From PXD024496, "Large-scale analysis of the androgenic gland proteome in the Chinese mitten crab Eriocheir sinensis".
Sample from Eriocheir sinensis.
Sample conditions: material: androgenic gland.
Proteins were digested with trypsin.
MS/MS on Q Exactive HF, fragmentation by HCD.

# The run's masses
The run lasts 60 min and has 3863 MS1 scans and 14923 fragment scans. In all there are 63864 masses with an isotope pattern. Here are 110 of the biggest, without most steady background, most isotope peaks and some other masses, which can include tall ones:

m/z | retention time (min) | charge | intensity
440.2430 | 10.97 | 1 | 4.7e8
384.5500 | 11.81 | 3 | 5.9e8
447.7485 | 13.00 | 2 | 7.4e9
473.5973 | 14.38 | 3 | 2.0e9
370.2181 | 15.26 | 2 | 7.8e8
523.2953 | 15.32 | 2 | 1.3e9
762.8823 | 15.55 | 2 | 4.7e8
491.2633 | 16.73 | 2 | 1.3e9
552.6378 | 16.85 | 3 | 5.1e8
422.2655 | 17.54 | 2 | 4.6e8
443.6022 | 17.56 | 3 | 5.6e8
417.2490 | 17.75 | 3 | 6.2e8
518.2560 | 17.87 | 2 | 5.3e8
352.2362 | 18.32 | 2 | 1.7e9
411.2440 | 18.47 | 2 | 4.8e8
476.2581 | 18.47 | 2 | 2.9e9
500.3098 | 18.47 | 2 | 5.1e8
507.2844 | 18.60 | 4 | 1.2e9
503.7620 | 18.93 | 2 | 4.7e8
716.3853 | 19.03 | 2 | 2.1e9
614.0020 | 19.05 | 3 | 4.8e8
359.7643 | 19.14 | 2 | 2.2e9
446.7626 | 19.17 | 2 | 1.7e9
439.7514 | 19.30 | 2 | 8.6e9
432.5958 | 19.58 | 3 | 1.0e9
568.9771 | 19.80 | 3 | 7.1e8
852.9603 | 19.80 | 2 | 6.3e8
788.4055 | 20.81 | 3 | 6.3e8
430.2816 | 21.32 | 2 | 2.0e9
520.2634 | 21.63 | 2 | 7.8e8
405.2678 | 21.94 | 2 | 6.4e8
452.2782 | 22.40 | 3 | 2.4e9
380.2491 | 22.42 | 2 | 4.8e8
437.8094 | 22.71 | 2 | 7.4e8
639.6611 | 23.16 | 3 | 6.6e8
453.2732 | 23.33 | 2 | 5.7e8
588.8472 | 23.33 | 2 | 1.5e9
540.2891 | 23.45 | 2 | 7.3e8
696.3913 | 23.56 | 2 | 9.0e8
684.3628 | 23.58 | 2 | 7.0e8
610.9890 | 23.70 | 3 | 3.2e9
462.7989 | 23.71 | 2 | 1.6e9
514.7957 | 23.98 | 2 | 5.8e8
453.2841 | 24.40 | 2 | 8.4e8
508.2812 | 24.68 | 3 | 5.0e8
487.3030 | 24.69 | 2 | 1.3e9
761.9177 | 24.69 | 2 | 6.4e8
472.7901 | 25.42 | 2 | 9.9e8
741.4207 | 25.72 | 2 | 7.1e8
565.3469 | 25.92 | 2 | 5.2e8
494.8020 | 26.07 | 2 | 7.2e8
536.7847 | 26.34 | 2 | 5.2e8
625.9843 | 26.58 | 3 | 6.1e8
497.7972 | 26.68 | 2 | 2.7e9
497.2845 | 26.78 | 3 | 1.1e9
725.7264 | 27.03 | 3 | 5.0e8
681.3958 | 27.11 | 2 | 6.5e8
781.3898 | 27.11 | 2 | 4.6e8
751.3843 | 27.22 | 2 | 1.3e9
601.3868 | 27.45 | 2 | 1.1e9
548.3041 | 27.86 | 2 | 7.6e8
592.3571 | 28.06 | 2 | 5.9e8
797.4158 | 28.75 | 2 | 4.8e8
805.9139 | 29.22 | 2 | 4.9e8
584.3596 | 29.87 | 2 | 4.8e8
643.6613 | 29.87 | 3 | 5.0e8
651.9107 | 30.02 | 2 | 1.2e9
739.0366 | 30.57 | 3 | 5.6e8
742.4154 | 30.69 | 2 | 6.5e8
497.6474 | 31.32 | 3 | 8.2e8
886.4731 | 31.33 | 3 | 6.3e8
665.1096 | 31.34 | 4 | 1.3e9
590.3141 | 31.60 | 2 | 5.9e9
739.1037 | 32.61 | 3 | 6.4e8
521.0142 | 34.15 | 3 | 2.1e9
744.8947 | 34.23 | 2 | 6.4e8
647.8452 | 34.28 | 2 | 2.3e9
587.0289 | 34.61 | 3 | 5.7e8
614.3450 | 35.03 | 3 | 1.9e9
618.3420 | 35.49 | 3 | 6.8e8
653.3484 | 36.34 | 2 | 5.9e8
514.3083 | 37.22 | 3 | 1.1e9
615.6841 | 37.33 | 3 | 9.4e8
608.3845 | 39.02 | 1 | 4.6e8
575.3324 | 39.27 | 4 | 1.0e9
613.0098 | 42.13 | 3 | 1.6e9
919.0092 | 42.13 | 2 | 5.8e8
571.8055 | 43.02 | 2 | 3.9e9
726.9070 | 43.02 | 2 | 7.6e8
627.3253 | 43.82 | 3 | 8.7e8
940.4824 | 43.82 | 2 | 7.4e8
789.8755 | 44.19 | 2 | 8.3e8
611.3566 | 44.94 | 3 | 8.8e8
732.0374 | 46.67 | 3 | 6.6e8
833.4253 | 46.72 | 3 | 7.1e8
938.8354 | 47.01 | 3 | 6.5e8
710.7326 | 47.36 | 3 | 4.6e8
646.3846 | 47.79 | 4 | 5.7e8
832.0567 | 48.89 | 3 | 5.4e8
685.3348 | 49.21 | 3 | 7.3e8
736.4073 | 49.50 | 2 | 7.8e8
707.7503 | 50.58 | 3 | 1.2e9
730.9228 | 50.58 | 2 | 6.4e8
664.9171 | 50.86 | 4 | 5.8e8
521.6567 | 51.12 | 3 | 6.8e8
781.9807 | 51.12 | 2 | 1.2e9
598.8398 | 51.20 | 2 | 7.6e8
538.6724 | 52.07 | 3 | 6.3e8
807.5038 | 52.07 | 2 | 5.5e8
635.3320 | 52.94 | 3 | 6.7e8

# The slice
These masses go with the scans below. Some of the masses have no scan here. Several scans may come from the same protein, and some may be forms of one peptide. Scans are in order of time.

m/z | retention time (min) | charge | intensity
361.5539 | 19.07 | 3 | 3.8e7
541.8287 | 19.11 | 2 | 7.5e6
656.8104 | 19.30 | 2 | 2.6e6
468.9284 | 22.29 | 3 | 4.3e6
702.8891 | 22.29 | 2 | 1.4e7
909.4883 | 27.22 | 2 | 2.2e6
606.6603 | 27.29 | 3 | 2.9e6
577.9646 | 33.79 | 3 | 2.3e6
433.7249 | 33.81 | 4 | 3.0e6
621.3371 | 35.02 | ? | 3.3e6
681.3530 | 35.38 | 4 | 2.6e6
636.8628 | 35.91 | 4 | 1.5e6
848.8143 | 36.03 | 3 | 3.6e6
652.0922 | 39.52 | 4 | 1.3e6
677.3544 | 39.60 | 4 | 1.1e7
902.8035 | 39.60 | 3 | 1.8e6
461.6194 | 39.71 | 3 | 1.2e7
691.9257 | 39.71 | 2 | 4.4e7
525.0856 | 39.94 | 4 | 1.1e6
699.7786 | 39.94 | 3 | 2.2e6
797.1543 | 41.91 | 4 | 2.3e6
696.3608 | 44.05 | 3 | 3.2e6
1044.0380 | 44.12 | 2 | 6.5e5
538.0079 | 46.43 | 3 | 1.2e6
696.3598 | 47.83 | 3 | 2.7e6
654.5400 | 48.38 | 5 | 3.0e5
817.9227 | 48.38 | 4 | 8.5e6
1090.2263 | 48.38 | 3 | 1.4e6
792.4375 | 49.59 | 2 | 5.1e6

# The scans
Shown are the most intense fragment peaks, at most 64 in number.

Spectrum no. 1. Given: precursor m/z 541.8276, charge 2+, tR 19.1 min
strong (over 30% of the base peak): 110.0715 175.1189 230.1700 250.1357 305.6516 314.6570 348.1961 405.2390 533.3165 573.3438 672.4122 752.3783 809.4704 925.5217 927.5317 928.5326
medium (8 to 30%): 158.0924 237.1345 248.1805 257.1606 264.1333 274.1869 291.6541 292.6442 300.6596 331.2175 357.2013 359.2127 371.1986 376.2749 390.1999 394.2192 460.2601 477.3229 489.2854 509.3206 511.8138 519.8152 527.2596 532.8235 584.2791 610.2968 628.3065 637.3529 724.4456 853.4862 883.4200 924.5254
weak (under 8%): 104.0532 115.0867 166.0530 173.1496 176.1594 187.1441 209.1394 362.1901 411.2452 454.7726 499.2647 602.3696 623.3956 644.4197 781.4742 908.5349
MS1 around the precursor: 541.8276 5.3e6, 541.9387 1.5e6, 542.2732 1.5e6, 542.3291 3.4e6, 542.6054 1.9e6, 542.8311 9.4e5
Top hit: (tmt)-ETLVHVR
Match confidence: 0.98
Ions assigned: y1 +R (175.12), y2 +V (274.19), y3 +H (411.25), y5 +LV (623.40), y6 +T (724.45), b1 +(tmt)-E (359.21), b2 +T (460.26), b3 +L (573.34), b4 +V (672.41), b5 +H (809.47), b5²⁺ (405.24), b6 +V (908.53), b6²⁺ (454.77), y1-NH3 (158.09), y2-NH3 (257.16), y3-NH3 (394.22), a1 (331.22), a4 (644.42), a5 (781.47), prec-H2O²⁺ (532.82), prec-NH3²⁺ (533.32), internal VH-CO (209.14), internal VH (237.13), immonium H (110.07), tag ion (230.17)

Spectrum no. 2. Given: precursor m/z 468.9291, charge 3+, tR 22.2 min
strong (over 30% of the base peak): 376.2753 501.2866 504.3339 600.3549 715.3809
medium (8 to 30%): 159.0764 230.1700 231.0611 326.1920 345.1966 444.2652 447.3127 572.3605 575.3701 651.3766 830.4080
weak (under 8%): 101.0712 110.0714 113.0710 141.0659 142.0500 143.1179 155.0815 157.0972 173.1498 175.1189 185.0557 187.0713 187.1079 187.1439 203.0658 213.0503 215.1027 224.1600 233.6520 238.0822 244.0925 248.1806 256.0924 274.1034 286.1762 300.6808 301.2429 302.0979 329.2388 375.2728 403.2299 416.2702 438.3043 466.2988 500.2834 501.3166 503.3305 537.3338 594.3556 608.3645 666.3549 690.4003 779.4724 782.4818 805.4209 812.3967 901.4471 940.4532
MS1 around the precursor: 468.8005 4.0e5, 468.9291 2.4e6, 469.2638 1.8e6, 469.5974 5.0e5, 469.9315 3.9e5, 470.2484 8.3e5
Top hit: (tmt)-DVGVDN(deam)AGAK(tmt)
Match confidence: 0.99
Ions assigned: y1 +K(tmt) (376.28), y2 +A (447.31), y2²⁺ (224.16), y3 +G (504.33), y4 +A (575.37), y5 +N(deam) (690.40), y6 +D (805.42), b1 +(tmt)-D (345.20), b2 +V (444.27), b3 +G (501.29), b4 +V (600.35), b5 +D (715.38), b6 +N(deam) (830.41), b7 +A (901.45), b6-H2O (812.40), b8-H2O (940.45), a2 (416.27), a4 (572.36), internal VG (157.10), internal N(deam)A-CO (159.08), internal N(deam)A (187.07), internal VD-CO (187.11), internal DN(deam)-CO (203.07), internal VD (215.10), internal DN(deam) (231.06), internal N(deam)AG (244.09), internal DN(deam)A (302.10), tag ion (230.17)

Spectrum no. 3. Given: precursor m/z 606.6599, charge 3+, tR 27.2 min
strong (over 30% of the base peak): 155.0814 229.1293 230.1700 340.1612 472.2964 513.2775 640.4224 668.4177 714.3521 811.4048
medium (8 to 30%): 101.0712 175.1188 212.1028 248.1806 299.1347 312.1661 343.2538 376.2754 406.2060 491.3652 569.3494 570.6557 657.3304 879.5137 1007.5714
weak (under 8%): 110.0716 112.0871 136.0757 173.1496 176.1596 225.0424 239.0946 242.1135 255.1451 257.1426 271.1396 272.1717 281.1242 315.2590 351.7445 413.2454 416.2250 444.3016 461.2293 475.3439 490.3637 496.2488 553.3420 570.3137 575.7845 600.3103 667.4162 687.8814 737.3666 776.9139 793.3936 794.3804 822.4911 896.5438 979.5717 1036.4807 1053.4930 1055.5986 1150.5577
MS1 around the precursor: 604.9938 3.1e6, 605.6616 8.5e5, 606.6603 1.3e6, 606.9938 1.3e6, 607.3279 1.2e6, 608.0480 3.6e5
Top hit: (tmt)-LEPVPGGQPGGSPGSPR
Match confidence: 0.99
Ions assigned: y1 +R (175.12), y2 +P (272.17), y4 +GS (416.23), y5 +P (513.28), y5²⁺ (257.14), y6 +S (600.31), y7 +G (657.33), y8 +G (714.35), y9 +P (811.40), y9²⁺ (406.21), y13 (1150.56), y13²⁺ (575.78), b1 +(tmt)-L (343.25), b2 +E (472.30), b3 +P (569.35), b4 +V (668.42), b6 +PG (822.49), b7 +G (879.51), b8 +Q (1007.57), y2-NH3 (255.15), y5-NH3 (496.25), y9-H2O (793.39), y9-NH3 (794.38), y10-H2O²⁺ (461.23), y12-NH3 (1036.48), a1 (315.26), a2 (444.30), a4 (640.42), a8 (979.57), internal PG (155.08), internal PGG (212.10), internal GSP (242.11), internal PGGS (299.13), internal PGGQ (340.16), immonium Q (101.07), immonium R-NH3 (112.09), tag ion (230.17)

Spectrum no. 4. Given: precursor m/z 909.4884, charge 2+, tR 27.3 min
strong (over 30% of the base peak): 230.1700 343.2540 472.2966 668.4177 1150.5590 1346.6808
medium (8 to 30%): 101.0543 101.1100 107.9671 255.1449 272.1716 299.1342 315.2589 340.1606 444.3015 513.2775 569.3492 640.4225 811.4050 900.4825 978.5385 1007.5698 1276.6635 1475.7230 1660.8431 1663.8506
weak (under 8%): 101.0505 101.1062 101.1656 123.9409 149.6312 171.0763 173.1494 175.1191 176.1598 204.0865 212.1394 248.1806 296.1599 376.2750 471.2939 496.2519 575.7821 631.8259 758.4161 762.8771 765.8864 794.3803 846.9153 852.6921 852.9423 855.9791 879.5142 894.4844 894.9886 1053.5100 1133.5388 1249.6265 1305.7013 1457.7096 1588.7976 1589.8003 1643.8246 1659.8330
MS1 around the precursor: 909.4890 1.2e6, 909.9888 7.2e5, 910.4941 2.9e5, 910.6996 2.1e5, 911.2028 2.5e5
Same neutral mass as scan 3, at another charge and at about the same time. Recurring here: that scan's b7, b8, y1, y2, y5, y9, y13 and y13²⁺.
Top hit: (tmt)-LEPVPGGQPGGSPGSPR
Match confidence: 0.99
Ions assigned: y1 +R (175.12), y2 +P (272.17), y5 +PGS (513.28), y9 (811.41), y12 +GGQ (1053.51), y13 +P (1150.56), y13²⁺ (575.78), y14 +V (1249.63), y15 +P (1346.68), y16 +E (1475.72), b1 +(tmt)-L (343.25), b2 +E (472.30), b3 +P (569.35), b4 +V (668.42), b7 +PGG (879.51), b8 +Q (1007.57), b12 (1305.70), y2-NH3 (255.14), y5-NH3 (496.25), y9-NH3 (794.38), y13-NH3 (1133.54), y16-H2O (1457.71), a1 (315.26), a2 (444.30), a4 (640.42), prec-H2O²⁺ (900.48), internal PGGS (299.13), internal PGGQ (340.16), tag ion (230.17)

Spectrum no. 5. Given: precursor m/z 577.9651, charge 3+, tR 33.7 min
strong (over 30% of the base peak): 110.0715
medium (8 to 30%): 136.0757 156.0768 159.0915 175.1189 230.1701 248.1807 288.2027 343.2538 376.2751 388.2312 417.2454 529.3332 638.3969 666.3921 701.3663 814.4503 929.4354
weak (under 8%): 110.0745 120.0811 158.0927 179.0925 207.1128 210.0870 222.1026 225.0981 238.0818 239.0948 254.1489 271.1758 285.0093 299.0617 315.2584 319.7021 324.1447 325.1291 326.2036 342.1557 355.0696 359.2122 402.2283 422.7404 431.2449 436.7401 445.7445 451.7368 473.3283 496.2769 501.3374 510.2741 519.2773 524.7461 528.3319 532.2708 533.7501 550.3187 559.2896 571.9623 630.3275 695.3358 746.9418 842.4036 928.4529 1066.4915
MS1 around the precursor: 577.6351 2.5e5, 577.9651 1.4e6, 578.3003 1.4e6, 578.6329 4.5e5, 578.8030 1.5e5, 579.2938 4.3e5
Top hit: (tmt)-IWHHSFYN(deam)ELR
Match confidence: 0.99
Ions assigned: y1 +R (175.12), y2 +L (288.20), y3 +E (417.25), y4 +N(deam) (532.27), y5 +Y (695.34), y6 +F (842.40), y7 +S (929.44), y8 +H (1066.49), y8²⁺ (533.75), b1 +(tmt)-I (343.25), b2 +W (529.33), b3 +H (666.39), b4²⁺ +H (402.23), b5²⁺ +S (445.74), b6²⁺ +F (519.28), y1-NH3 (158.09), y2-NH3 (271.18), y8-H2O²⁺ (524.75), b5-H2O²⁺ (436.74), b6-H2O²⁺ (510.27), a1 (315.26), a2 (501.34), a3 (638.40), prec-H2O³⁺ (571.96), internal HS (225.10), internal WH (324.14), immonium H (110.07), immonium F (120.08), immonium Y (136.08), immonium W (159.09), tag ion (230.17)

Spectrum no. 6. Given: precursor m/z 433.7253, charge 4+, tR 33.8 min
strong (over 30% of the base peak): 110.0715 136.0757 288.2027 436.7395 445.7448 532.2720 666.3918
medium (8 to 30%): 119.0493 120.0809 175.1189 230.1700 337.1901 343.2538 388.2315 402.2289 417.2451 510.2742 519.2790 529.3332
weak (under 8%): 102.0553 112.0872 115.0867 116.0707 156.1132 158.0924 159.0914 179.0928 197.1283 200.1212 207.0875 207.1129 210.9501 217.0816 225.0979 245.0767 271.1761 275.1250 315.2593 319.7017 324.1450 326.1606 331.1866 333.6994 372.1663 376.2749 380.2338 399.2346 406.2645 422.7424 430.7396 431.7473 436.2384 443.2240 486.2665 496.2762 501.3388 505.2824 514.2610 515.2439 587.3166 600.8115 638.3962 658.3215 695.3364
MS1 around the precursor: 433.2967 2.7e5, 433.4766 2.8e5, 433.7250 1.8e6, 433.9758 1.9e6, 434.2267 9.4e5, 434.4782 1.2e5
Same neutral mass as scan 5, in a different charge state and at about the same time. Recurring here: scan 5's b4²⁺, b5²⁺, b6²⁺, y1, y2, y3, y4 and y5.
Top hit: (tmt)-IWHHSFYN(deam)ELR
Match confidence: 0.99
Ions assigned: y1 +R (175.12), y2 +L (288.20), y3 +E (417.25), y4 +N(deam) (532.27), y5 +Y (695.34), b1 +(tmt)-I (343.25), b2 +W (529.33), b3 +H (666.39), b3²⁺ (333.70), b4²⁺ +H (402.23), b5²⁺ +S (445.74), b6²⁺ +F (519.28), b7²⁺ +Y (600.81), b8²⁺ +N(deam) (658.32), y1-NH3 (158.09), y2-NH3 (271.18), y3-H2O (399.23), y3-H2O²⁺ (200.12), y4-H2O (514.26), y4-NH3 (515.24), b5-H2O²⁺ (436.74), b6-H2O²⁺ (510.27), a1 (315.26), a2 (501.34), a3 (638.40), internal HS-H2O (207.09), internal N(deam)E-CO (217.08), internal HS (225.10), internal N(deam)E (245.08), internal HH (275.13), internal WH (324.15), internal HSF (372.17), immonium E (102.06), immonium H (110.07), immonium R-NH3 (112.09), immonium F (120.08), immonium Y (136.08), immonium W (159.09), tag ion (230.17)

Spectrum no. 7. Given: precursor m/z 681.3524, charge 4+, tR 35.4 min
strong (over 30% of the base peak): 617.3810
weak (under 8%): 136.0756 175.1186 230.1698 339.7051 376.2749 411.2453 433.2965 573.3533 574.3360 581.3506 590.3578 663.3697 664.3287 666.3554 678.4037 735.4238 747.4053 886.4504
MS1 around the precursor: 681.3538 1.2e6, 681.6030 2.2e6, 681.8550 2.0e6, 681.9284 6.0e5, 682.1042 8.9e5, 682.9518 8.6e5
Top hit: (tmt)-TM(ox)WITK(tmt)EEYDESGPGIVHR
Match confidence: 0.90
Ions assigned: y1 +R (175.12), y3 +VH (411.25), y5 +GI (581.35), y6 +P (678.40), y6²⁺ (339.71), y7 +G (735.42), b3 +(tmt)-TM(ox)W (664.33), b8²⁺ (747.41), b10²⁺ +YD (886.45), immonium Y (136.08), tag ion (230.17)

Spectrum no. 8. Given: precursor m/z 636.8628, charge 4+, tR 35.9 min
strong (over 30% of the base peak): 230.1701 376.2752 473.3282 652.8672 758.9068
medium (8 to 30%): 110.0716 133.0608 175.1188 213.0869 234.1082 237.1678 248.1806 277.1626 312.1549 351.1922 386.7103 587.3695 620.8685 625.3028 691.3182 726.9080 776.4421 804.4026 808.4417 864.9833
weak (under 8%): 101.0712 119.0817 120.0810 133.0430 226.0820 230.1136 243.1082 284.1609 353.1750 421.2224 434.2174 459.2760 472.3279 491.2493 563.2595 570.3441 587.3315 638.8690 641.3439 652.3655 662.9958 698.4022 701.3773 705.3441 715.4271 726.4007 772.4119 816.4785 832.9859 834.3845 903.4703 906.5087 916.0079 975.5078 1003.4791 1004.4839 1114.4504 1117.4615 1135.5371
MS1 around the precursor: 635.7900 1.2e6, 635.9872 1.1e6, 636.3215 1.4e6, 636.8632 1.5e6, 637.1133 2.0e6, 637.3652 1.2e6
Top hit: (tmt)-NM(ox)VDELK(tmt)PDVITQNPK(tmt)
Match confidence: 0.99
Ions assigned: y1 +K(tmt) (376.28), y2 +P (473.33), y2²⁺ (237.17), y3 +N (587.37), y4 +Q (715.43), y5 +T (816.48), b2 +(tmt)-NM(ox) (491.25), b4 +VD (705.34), b5 +E (834.38), b7²⁺ +LK(tmt) (652.87), b9²⁺ +PD (758.91), b10²⁺ +V (808.44), b11²⁺ +I (864.98), y3-NH3 (570.34), y4-NH3 (698.40), b4-CH4SO (641.34), b12-H2O²⁺ (906.51), internal PD (213.09), internal TQ (230.11), internal QN (243.11), internal PDV (312.15), immonium Q (101.07), tag ion (230.17)

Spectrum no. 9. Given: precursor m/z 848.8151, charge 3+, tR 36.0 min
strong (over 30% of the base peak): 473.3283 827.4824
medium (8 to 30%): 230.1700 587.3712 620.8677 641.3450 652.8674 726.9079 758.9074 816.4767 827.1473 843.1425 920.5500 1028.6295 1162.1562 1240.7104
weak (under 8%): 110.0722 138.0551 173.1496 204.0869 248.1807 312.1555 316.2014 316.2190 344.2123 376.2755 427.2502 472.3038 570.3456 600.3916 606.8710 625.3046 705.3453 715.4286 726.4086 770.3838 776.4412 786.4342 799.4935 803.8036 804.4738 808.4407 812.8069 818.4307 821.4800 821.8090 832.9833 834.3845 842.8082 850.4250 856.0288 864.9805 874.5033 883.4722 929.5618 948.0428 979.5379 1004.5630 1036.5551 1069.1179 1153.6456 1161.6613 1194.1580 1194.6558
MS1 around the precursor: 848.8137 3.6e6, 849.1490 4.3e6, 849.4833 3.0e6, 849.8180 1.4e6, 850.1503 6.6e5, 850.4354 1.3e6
The same neutral mass as scan 8, at another charge and at about the same time. Recurring here: that scan's b9²⁺, b10²⁺, b11²⁺, y1, y2, y3, y4 and y5.
Top hit: (tmt)-NM(ox)VDELK(tmt)PDVITQNPK(tmt)
Match confidence: 0.99
Ions assigned: y1 +K(tmt) (376.28), y2 +P (473.33), y3 +N (587.37), y4 +Q (715.43), y5 +T (816.48), y6 +I (929.56), y7 +V (1028.63), y9 +PD (1240.71), y10²⁺ +K(tmt) (799.49), y11²⁺ +L (856.03), y12²⁺ +E (920.55), b1 +(tmt)-N (344.21), b4 +M(ox)VD (705.35), b5 +E (834.38), b7²⁺ +LK(tmt) (652.87), b9²⁺ +PD (758.91), b10²⁺ +V (808.44), b11²⁺ +I (864.98), b13²⁺ +TQ (979.54), b14²⁺ +N (1036.56), y3-NH3 (570.35), b2-CH4SO (427.25), b4-CH4SO (641.35), b5-CH4SO (770.38), b6-CH4SO (883.47), a1 (316.22), prec-CH4SO³⁺ (827.48), prec-H2O³⁺ (842.81), prec-NH3³⁺ (843.14), internal PDV (312.16), internal ELK(tmt) (600.39), tag ion (230.17)

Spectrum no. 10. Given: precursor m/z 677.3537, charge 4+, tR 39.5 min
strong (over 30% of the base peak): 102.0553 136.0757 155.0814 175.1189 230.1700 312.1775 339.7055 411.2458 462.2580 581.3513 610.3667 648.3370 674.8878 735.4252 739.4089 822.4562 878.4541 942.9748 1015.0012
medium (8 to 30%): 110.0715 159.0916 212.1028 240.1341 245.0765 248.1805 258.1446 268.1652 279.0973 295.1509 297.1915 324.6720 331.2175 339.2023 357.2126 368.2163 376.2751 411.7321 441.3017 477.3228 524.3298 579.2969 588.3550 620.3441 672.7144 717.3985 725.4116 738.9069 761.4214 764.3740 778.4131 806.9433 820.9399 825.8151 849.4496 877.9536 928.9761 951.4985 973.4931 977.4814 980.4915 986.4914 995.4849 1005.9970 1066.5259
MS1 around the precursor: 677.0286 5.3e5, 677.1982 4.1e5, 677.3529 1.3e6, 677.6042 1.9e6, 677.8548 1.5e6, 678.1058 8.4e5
Against scan 7, this peptide measures about 15.99 Da lighter. Recurring here: that scan's y1, y3, y5, y6²⁺ and y7. Shifted by that mass, divided by the ion's charge: scan 7's b3 to 648.34, b8²⁺ to 739.41, b10²⁺ to 878.45.
Top hit: (tmt)-TMWITK(tmt)EEYDESGPGIVHR
Match confidence: 0.99
Ions assigned: y1 +R (175.12), y2 +H (312.18), y3 +V (411.25), y4 +I (524.33), y5 +G (581.35), y6²⁺ +P (339.71), y7 +G (735.43), y7²⁺ (368.22), y8 +S (822.46), y8²⁺ (411.73), y9 +E (951.50), y10 +D (1066.53), y15²⁺ (973.49), b1 +(tmt)-T (331.22), b2 +M (462.26), b3 +W (648.34), b4 +I (761.42), b6²⁺ +TK(tmt) (610.37), b7²⁺ +E (674.89), b8²⁺ +E (739.41), b9²⁺ +Y (820.94), b10²⁺ +D (878.45), b11²⁺ +E (942.97), b12²⁺ +S (986.49), b13²⁺ +G (1015.00), y2-NH3 (295.15), b12-H2O²⁺ (977.48), b13-H2O²⁺ (1006.00), a3 (620.34), internal GP (155.08), internal GPG (212.10), internal DE (245.08), internal PGI (268.17), internal YD (279.10), internal TK(tmt)E (588.36), internal TK(tmt)EE (717.40), immonium E (102.06), immonium H (110.07), immonium Y (136.08), immonium W (159.09), tag ion (230.17)

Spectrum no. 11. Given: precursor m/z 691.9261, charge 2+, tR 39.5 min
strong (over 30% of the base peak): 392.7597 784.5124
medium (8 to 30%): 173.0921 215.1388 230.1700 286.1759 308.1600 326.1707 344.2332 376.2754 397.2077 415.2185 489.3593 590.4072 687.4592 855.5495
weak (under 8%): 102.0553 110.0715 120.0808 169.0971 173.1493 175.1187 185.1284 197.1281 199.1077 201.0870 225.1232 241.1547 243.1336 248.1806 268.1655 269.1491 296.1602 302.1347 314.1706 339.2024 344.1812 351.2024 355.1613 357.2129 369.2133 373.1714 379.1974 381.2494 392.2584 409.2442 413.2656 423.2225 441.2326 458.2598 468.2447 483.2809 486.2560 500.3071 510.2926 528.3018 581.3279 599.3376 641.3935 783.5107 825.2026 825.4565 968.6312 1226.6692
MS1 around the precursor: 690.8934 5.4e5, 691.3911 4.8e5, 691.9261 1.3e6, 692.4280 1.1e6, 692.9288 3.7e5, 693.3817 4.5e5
Top hit: EITALAPPTIK(tmt)
Match confidence: 0.99
Ions assigned: y1 +K(tmt) (376.28), y2 +I (489.36), y3 +T (590.41), y4 +P (687.46), y5 +P (784.51), y5²⁺ (392.76), y6 +A (855.55), y7 +L (968.63), b2 +EI (243.13), b3 +T (344.18), b4 +A (415.22), b5 +L (528.30), b6 +A (599.34), b2-H2O (225.12), b3-H2O (326.17), b4-H2O (397.21), b5-H2O (510.29), b6-H2O (581.33), a1 (102.06), a2 (215.14), a5 (500.31), internal AP (169.10), internal TA (173.09), internal AL (185.13), internal PT (199.11), internal ITA-H2O (268.17), internal ITA (286.18), internal PPT (296.16), internal TALA (357.21), internal PPTI (409.24), tag ion (230.17)

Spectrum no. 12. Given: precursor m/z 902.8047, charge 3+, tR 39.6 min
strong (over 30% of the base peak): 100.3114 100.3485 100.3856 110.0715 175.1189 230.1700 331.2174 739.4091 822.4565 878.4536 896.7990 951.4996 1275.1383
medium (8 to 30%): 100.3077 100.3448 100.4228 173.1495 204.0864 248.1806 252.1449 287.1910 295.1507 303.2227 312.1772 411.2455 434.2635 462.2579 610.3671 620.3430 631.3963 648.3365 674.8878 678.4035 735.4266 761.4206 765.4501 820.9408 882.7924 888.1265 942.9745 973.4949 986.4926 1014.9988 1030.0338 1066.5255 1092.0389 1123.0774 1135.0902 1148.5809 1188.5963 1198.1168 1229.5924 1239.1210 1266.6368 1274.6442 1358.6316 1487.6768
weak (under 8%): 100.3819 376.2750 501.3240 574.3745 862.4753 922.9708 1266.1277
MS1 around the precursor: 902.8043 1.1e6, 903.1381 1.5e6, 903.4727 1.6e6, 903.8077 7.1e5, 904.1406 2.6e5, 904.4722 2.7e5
Same neutral mass as scan 10, at another charge and at about the same time. Shared peaks include that scan's y1, y2, y3, y7, y8, y9, y10 and y15²⁺.
Top hit: (tmt)-TMWITK(tmt)EEYDESGPGIVHR
Match confidence: 0.99
Ions assigned: y1 +R (175.12), y2 +H (312.18), y3 +V (411.25), y6 +PGI (678.40), y7 +G (735.43), y8 +S (822.46), y9 +E (951.50), y10 +D (1066.53), y11 +Y (1229.59), y12 +E (1358.63), y13 +E (1487.68), y14²⁺ +K(tmt) (922.97), y15²⁺ +T (973.49), y16²⁺ +I (1030.03), y17²⁺ +W (1123.08), y18²⁺ +M (1188.60), b1 +(tmt)-T (331.22), b2 +M (462.26), b3 +W (648.34), b4 +I (761.42), b5 +T (862.48), b6²⁺ +K(tmt) (610.37), b7²⁺ +E (674.89), b8²⁺ +E (739.41), b9²⁺ +Y (820.94), b10²⁺ +D (878.45), b11²⁺ +E (942.97), b12²⁺ +S (986.49), b13²⁺ +G (1015.00), b15²⁺ +PG (1092.04), b16²⁺ +I (1148.58), b17²⁺ +V (1198.12), b18²⁺ +H (1266.64), y2-NH3 (295.15), a1 (303.22), a2 (434.26), a3 (620.34), prec-H2O³⁺ (896.80), immonium H (110.07), tag ion (230.17)

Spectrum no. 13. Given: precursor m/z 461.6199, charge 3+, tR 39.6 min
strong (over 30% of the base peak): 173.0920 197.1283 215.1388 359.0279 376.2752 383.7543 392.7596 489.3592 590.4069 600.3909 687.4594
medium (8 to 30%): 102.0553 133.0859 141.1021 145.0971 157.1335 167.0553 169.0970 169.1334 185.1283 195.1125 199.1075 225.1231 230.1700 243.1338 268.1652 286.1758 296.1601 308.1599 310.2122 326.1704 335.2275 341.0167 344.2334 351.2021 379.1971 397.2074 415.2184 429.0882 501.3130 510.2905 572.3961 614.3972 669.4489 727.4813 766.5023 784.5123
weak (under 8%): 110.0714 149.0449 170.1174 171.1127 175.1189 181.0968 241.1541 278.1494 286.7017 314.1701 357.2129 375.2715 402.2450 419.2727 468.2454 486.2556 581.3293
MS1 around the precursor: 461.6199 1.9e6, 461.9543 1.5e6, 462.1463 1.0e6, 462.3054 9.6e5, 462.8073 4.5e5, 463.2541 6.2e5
The same neutral mass as scan 11, in a different charge state and at about the same time. The peaks in common include that scan's b2, b4, y1, y2, y3, y4, y5 and y5²⁺.
Top hit: EITALAPPTIK(tmt)
Match confidence: 0.99
Ions assigned: y1 +K(tmt) (376.28), y2 +I (489.36), y3 +T (590.41), y4 +P (687.46), y4²⁺ (344.23), y5 +P (784.51), y5²⁺ (392.76), b2 +EI (243.13), b4 +TA (415.22), y3-H2O (572.40), y3-H2O²⁺ (286.70), y4-H2O (669.45), y4-H2O²⁺ (335.23), y5-H2O (766.50), y5-H2O²⁺ (383.75), y6-H2O²⁺ (419.27), b2-H2O (225.12), b3-H2O (326.17), b4-H2O (397.21), b5-H2O (510.29), b6-H2O (581.33), a1 (102.06), a2 (215.14), internal AP-CO (141.10), internal TA-CO (145.10), internal AL-CO (157.13), internal AP (169.10), internal PT-CO (171.11), internal TA (173.09), internal PT-H2O (181.10), internal AL (185.13), internal PP (195.11), internal PT (199.11), internal ITA-H2O (268.17), internal PPT-H2O (278.15), internal ITA (286.18), internal PPT (296.16), internal TALA (357.21), tag ion (230.17)

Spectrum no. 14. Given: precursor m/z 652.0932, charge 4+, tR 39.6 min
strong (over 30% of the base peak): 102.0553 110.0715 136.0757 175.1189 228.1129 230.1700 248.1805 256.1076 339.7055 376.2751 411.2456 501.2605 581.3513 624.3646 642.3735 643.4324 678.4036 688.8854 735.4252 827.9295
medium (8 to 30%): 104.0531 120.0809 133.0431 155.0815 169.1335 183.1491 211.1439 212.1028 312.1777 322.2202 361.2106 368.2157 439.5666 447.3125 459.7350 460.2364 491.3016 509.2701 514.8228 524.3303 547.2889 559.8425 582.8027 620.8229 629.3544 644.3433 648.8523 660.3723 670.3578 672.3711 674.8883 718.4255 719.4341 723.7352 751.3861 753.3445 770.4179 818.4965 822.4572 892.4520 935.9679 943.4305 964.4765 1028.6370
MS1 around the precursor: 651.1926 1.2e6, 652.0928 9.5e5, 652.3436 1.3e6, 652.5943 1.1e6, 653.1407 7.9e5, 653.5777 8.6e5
Against scan 10, this peptide measures about 101.04 Da lighter. The peaks in common include scan 10's y2, y3, y4, y5, y6²⁺, y7, y7²⁺ and y8. Moved by the same mass, divided by the ion's charge: scan 10's b2 to 361.21 (b1 here), b3 to 547.29 (b2 here), b4 to 660.37 (b3 here), b6²⁺ to 559.84 (b5²⁺ here), b7²⁺ to 624.36 (b6²⁺ here).
Top hit: (tmt)-MWITK(tmt)EEYDESGPGIVHR
Match confidence: 0.99
Ions assigned: y1 +R (175.12), y2 +H (312.18), y3 +V (411.25), y4 +I (524.33), y5 +G (581.35), y6 +P (678.40), y6²⁺ (339.71), y7 +G (735.43), y7²⁺ (368.22), y8 +S (822.46), b1 +(tmt)-M (361.21), b2 +W (547.29), b3 +I (660.37), b5²⁺ +TK(tmt) (559.84), b6²⁺ +E (624.36), b7²⁺ +E (688.89), b8²⁺ +Y (770.42), b9²⁺ +D (827.93), b10²⁺ +E (892.45), b11²⁺ +S (935.97), b12²⁺ +G (964.48), internal GP (155.08), internal GPG (212.10), immonium E (102.06), immonium M (104.05), immonium H (110.07), immonium Y (136.08), tag ion (230.17)

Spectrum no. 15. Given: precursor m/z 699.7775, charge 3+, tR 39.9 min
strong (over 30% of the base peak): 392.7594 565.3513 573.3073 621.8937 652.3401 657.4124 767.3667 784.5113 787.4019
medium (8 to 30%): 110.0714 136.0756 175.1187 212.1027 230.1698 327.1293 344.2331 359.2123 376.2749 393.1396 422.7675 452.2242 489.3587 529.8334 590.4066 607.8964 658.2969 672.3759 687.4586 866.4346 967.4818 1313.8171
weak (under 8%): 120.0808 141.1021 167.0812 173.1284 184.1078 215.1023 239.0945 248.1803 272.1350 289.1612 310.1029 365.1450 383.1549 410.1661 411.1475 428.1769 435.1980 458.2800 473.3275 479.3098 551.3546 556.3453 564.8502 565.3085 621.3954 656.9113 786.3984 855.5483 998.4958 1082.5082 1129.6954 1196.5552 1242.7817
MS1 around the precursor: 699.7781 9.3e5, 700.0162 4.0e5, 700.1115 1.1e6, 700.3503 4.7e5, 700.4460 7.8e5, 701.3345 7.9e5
Against scan 13, the neutral mass is about 714.47 Da heavier. The peaks in common include scan 13's y1, y2, y3, y4, y4²⁺, y5 and y5²⁺. Moved by the same mass: that scan's b4 to 1129.70 (b6 here).
Top hit: (tmt)-QK(tmt)EITALAPPTIK(tmt)
Match confidence: 0.99
Ions assigned: y1 +K(tmt) (376.27), y2 +I (489.36), y3 +T (590.41), y4 +P (687.46), y4²⁺ (344.23), y5 +P (784.51), y5²⁺ (392.76), y6 +A (855.55), b3²⁺ +(tmt)-QK(tmt)E (422.77), b4²⁺ +I (479.31), b5²⁺ +T (529.83), b6 +A (1129.70), b6²⁺ (565.35), b7 +L (1242.78), b7²⁺ (621.89), b8 +A (1313.82), b8²⁺ (657.41), b6-H2O²⁺ (556.35), tag ion (230.17)

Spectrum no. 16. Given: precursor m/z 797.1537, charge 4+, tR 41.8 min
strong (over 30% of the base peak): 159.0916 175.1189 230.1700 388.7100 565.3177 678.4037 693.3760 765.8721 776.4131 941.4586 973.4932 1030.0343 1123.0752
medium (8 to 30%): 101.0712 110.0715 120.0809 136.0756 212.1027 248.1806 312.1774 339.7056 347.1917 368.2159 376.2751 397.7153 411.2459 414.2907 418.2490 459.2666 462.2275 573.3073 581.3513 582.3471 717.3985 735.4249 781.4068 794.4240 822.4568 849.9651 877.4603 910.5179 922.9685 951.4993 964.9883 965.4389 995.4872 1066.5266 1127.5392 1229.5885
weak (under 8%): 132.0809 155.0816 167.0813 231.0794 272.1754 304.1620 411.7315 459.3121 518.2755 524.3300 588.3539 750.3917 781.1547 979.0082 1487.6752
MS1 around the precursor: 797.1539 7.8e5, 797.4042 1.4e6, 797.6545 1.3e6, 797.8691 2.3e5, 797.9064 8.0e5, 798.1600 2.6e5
Against scan 7, the neutral mass is about 463.21 Da heavier. Recurring here: scan 7's y1, y3, y5, y6, y6²⁺ and y7. Shifted by that mass, divided by the ion's charge: that scan's b3 to 1127.54 (b7 here), b8²⁺ to 979.01 (b12²⁺ here).
Top hit: (tmt)-STFQTM(ox)WITK(tmt)EEYDESGPGIVHR
Match confidence: 0.99
Ions assigned: y1 +R (175.12), y2 +H (312.18), y3 +V (411.25), y4 +I (524.33), y5 +G (581.35), y6 +P (678.40), y6²⁺ (339.71), y7 +G (735.42), y7²⁺ (368.22), y8 +S (822.46), y8²⁺ (411.73), y9 +E (951.50), y10 +D (1066.53), y11 +Y (1229.59), y13 +EE (1487.68), y14²⁺ +K(tmt) (922.97), y15²⁺ +T (973.49), y16²⁺ +I (1030.03), y17²⁺ +W (1123.08), b2 +(tmt)-ST (418.25), b3 +F (565.32), b4 +Q (693.38), b5 +T (794.42), b6 +M(ox) (941.46), b7 +W (1127.54), b10²⁺ +ITK(tmt) (849.97), b12²⁺ +EE (979.01), y15-NH3²⁺ (964.99), b5-H2O (776.41), b6-CH4SO (877.46), prec-CH4SO⁴⁺ (781.15), internal GP (155.08), internal GPG (212.10), internal TK(tmt) (459.31), internal TK(tmt)E (588.35), internal TK(tmt)EE (717.40), immonium Q (101.07), immonium H (110.07), immonium F (120.08), immonium Y (136.08), immonium W (159.09), tag ion (230.17), prec-CH4SO⁴⁺ M+1 (781.41)

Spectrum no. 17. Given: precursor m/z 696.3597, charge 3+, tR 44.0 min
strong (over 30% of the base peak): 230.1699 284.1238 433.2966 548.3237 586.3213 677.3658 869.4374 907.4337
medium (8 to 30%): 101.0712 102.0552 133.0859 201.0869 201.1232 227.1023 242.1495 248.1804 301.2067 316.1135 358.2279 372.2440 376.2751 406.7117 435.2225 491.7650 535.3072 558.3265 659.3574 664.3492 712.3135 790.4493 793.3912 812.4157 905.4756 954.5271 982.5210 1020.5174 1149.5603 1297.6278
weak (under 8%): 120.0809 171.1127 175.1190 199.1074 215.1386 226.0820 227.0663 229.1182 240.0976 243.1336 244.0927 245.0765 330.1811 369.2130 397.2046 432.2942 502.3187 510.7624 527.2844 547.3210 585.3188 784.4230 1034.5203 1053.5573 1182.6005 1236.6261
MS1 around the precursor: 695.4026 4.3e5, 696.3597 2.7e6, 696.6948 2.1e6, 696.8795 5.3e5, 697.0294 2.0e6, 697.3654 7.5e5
Top hit: (tmt)-AGPMPEGLAEDIEN(deam)GK(tmt)
Match confidence: 0.99
Ions assigned: y1 +K(tmt) (376.28), y2 +G (433.30), y3 +N(deam) (548.32), y4 +E (677.37), y5 +I (790.45), y6 +D (905.48), y7 +E (1034.52), b1 +(tmt)-A (301.21), b2 +G (358.23), b4 +PM (586.32), b6 +PE (812.42), b7 +G (869.44), b8 +L (982.52), b9 +A (1053.56), b10 +E (1182.60), b11 +D (1297.63), y4-H2O (659.36), y4-H2O²⁺ (330.18), a4 (558.33), a6 (784.42), a8 (954.53), internal GL (171.11), internal PE-CO (199.11), internal AE (201.09), internal DI-CO (201.12), internal IE-CO (215.14), internal ED-H2O (227.07), internal PE (227.10), internal DI (229.12), internal GLA (242.15), internal IE (243.13), internal ED (245.08), internal PEG (284.12), internal AED (316.11), internal PEGL (397.20), immonium E (102.06), tag ion (230.17)

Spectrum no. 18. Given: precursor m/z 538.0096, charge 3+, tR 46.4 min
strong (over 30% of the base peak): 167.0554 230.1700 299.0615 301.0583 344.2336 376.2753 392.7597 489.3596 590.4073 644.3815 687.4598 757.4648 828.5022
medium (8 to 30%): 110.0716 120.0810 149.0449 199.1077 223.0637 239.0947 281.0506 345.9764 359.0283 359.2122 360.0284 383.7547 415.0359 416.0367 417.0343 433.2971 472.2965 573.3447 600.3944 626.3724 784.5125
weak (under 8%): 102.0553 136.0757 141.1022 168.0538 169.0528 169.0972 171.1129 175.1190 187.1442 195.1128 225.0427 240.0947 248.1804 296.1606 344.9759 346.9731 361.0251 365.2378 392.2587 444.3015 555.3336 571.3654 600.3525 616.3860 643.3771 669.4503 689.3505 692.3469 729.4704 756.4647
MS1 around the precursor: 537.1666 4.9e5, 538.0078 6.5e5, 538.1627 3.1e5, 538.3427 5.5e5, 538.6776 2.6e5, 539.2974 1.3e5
Compared with scan 13, this peptide measures about 229.17 Da heavier. The peaks in common include scan 13's y1, y2, y3, y4, y4²⁺, y5 and y5²⁺. Moved by the same mass: scan 13's b2 to 472.30, b4 to 644.38.
Top hit: (tmt)-EITALAPPTIK(tmt)
Match confidence: 0.99
Ions assigned: y1 +K(tmt) (376.28), y2 +I (489.36), y3 +T (590.41), y4 +P (687.46), y4²⁺ (344.23), y5 +P (784.51), y5²⁺ (392.76), b1 +(tmt)-E (359.21), b2 +I (472.30), b3 +T (573.34), b4 +A (644.38), b5 +L (757.46), b6 +A (828.50), y4-H2O (669.45), y5-H2O²⁺ (383.75), b3-H2O (555.33), b4-H2O (626.37), a2 (444.30), a4 (616.39), a5 (729.47), internal AP-CO (141.10), internal AP (169.10), internal PT-CO (171.11), internal PP (195.11), internal PT (199.11), internal PPT (296.16), immonium E (102.06), tag ion (230.17)

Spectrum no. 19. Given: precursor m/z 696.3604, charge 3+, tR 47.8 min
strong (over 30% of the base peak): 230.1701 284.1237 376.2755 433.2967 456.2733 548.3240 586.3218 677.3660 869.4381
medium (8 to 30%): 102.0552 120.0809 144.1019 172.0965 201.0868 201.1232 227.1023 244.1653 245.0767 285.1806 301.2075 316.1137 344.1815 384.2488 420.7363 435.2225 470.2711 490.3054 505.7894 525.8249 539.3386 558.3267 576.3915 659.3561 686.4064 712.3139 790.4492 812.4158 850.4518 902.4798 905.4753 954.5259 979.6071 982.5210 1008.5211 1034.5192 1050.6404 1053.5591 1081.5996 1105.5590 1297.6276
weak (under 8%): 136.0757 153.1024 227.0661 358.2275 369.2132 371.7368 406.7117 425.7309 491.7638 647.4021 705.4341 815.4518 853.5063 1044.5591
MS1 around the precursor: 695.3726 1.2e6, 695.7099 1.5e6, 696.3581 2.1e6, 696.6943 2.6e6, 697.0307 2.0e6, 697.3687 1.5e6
The same precursor as scan 17, but 4 min later. The peaks in common include scan 17's b11, y1, y2, y3, y4, y5, y6 and y7.
Top hit: (tmt)-AGPMPEGLAEDIEN(deam)GK(tmt)
Match confidence: 0.99
Ions assigned: y1 +K(tmt) (376.28), y2 +G (433.30), y3 +N(deam) (548.32), y4 +E (677.37), y5 +I (790.45), y6 +D (905.48), y7 +E (1034.52), y8 +A (1105.56), b1 +(tmt)-A (301.21), b2 +G (358.23), b4 +PM (586.32), b6 +PE (812.42), b7 +G (869.44), b8 +L (982.52), b9 +A (1053.56), b11 +ED (1297.63), y4-H2O (659.36), a4 (558.33), a8 (954.53), internal AE (201.09), internal ED-H2O (227.07), internal PE (227.10), internal ED (245.08), internal PEG (284.12), internal AED (316.11), immonium E (102.06), tag ion (230.17)

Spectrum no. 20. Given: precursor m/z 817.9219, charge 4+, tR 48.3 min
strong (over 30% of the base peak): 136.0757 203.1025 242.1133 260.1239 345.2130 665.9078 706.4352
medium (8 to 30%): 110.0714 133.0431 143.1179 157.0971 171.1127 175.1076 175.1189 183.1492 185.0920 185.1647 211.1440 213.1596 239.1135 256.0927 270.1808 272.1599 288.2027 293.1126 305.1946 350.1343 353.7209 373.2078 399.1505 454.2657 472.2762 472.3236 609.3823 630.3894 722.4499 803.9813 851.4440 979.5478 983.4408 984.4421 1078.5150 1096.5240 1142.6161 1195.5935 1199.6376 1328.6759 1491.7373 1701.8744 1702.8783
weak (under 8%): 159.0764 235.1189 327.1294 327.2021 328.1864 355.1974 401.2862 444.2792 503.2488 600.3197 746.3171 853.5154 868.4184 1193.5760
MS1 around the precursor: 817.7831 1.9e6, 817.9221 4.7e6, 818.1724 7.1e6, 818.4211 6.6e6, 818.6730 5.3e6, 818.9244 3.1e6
Top hit: TTGIVLDTGDGVTHTVPIYEGYC(cam)LPHAILR
Match confidence: 0.99
Ions assigned: y1 +R (175.12), y2 +L (288.20), y3 +I (401.29), y4 +A (472.32), y5 +H (609.38), y5²⁺ (305.19), y6 +P (706.44), y6²⁺ (353.72), y8 +C(cam)L (979.55), y9 +Y (1142.62), y10 +G (1199.64), y10²⁺ (600.32), y11 +E (1328.68), y12 +Y (1491.74), y14 +PI (1701.87), y14²⁺ (851.44), b2 +TT (203.10), b3 +G (260.12), b4 +I (373.21), b5 +V (472.28), b2-H2O (185.09), b3-H2O (242.11), b4-H2O (355.20), b5-H2O (454.27), a2 (175.11), a4 (345.21), a5 (444.28), internal GI-CO (143.12), internal GV (157.10), internal TG (159.08), internal GI (171.11), internal PI-CO (183.15), internal IV-CO (185.16), internal PI (211.14), internal IV (213.16), internal PH (235.12), internal TH (239.11), internal GIV (270.18), internal TGI (272.16), internal YE (293.11), internal VLD (328.19), internal YEG (350.13), internal PIYE (503.25), immonium H (110.07), immonium C(cam) (133.04), immonium Y (136.08), y14 M+1 (1702.88)

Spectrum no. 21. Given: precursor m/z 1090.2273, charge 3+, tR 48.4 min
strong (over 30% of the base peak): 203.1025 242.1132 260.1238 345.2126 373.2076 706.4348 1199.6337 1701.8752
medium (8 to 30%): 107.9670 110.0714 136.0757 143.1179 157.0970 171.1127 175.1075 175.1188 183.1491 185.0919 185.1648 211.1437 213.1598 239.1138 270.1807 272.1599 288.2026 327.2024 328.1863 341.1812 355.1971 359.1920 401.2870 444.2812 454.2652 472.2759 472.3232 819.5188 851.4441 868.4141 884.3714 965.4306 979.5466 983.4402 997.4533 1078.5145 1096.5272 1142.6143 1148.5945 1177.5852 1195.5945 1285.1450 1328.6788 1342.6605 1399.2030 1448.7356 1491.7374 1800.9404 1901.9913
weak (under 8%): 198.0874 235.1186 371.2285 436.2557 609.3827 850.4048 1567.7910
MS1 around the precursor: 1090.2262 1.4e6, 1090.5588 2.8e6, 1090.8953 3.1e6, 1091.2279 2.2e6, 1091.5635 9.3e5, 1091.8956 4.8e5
The same neutral mass as scan 20, in a different charge state and at about the same time. Recurring here: scan 20's y6, y8, y9, y10, y11, y12, y14 and y14²⁺.
Top hit: TTGIVLDTGDGVTHTVPIYEGYC(cam)LPHAILR
Match confidence: 0.99
Ions assigned: y1 +R (175.12), y2 +L (288.20), y3 +I (401.29), y4 +A (472.32), y5 +H (609.38), y6 +P (706.43), y7 +L (819.52), y8 +C(cam) (979.55), y9 +Y (1142.61), y10 +G (1199.63), y11 +E (1328.68), y12 +Y (1491.74), y14 +PI (1701.88), y14²⁺ (851.44), y15 +V (1800.94), y16 +T (1901.99), y20²⁺ (1148.59), y23²⁺ +TGD (1285.15), y24²⁺ +D (1342.66), y26²⁺ +VL (1448.74), b2 +TT (203.10), b3 +G (260.12), b4 +I (373.21), b5 +V (472.28), b16 (1567.79), b2-H2O (185.09), b3-H2O (242.11), b4-H2O (355.20), b5-H2O (454.27), a2 (175.11), a4 (345.21), a5 (444.28), internal GI-CO (143.12), internal GV (157.10), internal GI (171.11), internal PI-CO (183.15), internal IV-CO (185.16), internal PI (211.14), internal IV (213.16), internal PH (235.12), internal TH (239.11), internal GIV (270.18), internal TGI (272.16), internal VLD (328.19), internal TGIV (371.23), immonium H (110.07), immonium Y (136.08)

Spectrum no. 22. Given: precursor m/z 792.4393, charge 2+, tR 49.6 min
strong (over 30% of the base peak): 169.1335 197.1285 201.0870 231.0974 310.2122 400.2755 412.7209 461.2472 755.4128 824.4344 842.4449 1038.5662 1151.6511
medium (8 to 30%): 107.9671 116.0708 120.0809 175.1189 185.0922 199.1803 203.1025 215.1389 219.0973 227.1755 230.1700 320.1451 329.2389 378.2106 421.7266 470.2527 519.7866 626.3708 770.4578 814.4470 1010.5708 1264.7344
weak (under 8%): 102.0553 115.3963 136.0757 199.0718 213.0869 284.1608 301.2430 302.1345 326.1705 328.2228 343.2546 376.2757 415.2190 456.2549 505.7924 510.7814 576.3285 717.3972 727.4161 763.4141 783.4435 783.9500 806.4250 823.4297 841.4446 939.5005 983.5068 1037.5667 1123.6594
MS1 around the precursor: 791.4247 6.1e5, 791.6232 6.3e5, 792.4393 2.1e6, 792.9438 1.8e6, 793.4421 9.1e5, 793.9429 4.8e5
Top hit: (tmt)-VAPEESPVLLTEA
Match confidence: 0.99
Ions assigned: y2 +EA (219.10), y3 +T (320.15), b1 +(tmt)-V (329.24), b2 +A (400.28), b4 +PE (626.37), b5 +E (755.41), b6 +S (842.44), b7 +P (939.50), b8 +V (1038.57), b9 +L (1151.65), b10 +L (1264.73), y2-H2O (201.09), y3-H2O (302.13), y4-H2O (415.22), b6-H2O (824.43), a1 (301.24), a5 (727.42), a6 (814.45), a8 (1010.57), a9 (1123.66), internal PV-CO (169.13), internal SP (185.09), internal PV (197.13), internal LL-CO (199.18), internal TE-CO (203.10), internal TE-H2O (213.09), internal LT (215.14), internal LL (227.18), internal TE (231.10), internal SPV (284.16), internal PVL (310.21), internal LLT (328.22), immonium E (102.06), tag ion (230.17)

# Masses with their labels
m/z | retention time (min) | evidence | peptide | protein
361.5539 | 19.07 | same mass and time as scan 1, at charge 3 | (tmt)-ETLVHVR | Serpin (J9PCS4)
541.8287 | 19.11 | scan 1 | (tmt)-ETLVHVR | Serpin (J9PCS4)
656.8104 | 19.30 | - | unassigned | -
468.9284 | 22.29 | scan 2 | (tmt)-DVGVDN(deam)AGAK(tmt) | malE
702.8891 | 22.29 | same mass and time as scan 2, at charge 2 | (tmt)-DVGVDN(deam)AGAK(tmt) | malE
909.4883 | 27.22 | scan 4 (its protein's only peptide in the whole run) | (tmt)-LEPVPGGQPGGSPGSPR | Trypsin-like serine protease (C7EYE2) (rests on one peptide)
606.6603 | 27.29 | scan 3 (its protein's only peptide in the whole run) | (tmt)-LEPVPGGQPGGSPGSPR | Trypsin-like serine protease (C7EYE2) (rests on one peptide)
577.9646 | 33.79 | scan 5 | (tmt)-IWHHSFYN(deam)ELR | ActSK1
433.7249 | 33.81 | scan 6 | (tmt)-IWHHSFYN(deam)ELR | ActSK1
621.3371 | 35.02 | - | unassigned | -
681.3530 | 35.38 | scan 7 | (tmt)-TM(ox)WITK(tmt)EEYDESGPGIVHR | ActSK1
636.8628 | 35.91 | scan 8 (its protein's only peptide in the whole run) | (tmt)-NM(ox)VDELK(tmt)PDVITQNPK(tmt) | Small ribosomal subunit protein RACK1 (A0A0N9EIN2) (rests on one peptide)
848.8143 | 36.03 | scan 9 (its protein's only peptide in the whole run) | (tmt)-NM(ox)VDELK(tmt)PDVITQNPK(tmt) | Small ribosomal subunit protein RACK1 (A0A0N9EIN2) (rests on one peptide)
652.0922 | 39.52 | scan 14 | (tmt)-MWITK(tmt)EEYDESGPGIVHR | ActSK1
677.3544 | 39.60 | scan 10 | (tmt)-TMWITK(tmt)EEYDESGPGIVHR | ActSK1
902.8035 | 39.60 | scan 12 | (tmt)-TMWITK(tmt)EEYDESGPGIVHR | ActSK1
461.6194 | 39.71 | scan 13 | EITALAPPTIK(tmt) | ActSK1
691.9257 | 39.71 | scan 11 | EITALAPPTIK(tmt) | ActSK1
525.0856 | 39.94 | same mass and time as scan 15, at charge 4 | (tmt)-QK(tmt)EITALAPPTIK(tmt) | ActSK1
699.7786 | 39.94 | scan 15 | (tmt)-QK(tmt)EITALAPPTIK(tmt) | ActSK1
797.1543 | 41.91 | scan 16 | (tmt)-STFQTM(ox)WITK(tmt)EEYDESGPGIVHR | ActSK1
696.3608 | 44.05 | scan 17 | (tmt)-AGPMPEGLAEDIEN(deam)GK(tmt) | EF2
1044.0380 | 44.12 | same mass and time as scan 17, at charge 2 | (tmt)-AGPMPEGLAEDIEN(deam)GK(tmt) | EF2
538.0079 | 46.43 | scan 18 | (tmt)-EITALAPPTIK(tmt) | ActSK1
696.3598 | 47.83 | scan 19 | (tmt)-AGPMPEGLAEDIEN(deam)GK(tmt) | EF2
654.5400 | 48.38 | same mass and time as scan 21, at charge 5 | TTGIVLDTGDGVTHTVPIYEGYC(cam)LPHAILR | ActSK1
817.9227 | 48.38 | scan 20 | TTGIVLDTGDGVTHTVPIYEGYC(cam)LPHAILR | ActSK1
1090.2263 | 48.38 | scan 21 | TTGIVLDTGDGVTHTVPIYEGYC(cam)LPHAILR | ActSK1
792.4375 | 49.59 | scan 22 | (tmt)-VAPEESPVLLTEA | ActSK1

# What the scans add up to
- Scans 5, 6, 7, 10, 11, 12, 13, 14, 15, 16, 18, 20, 21 and 22: 8 peptides of Skeletal muscle actin 1 (ActSK1, A0A0B5J9E4, Eriocheir sinensis). These scans cover residues 86-109, 149-178, 315-327 and 351-373 of its 376 residues.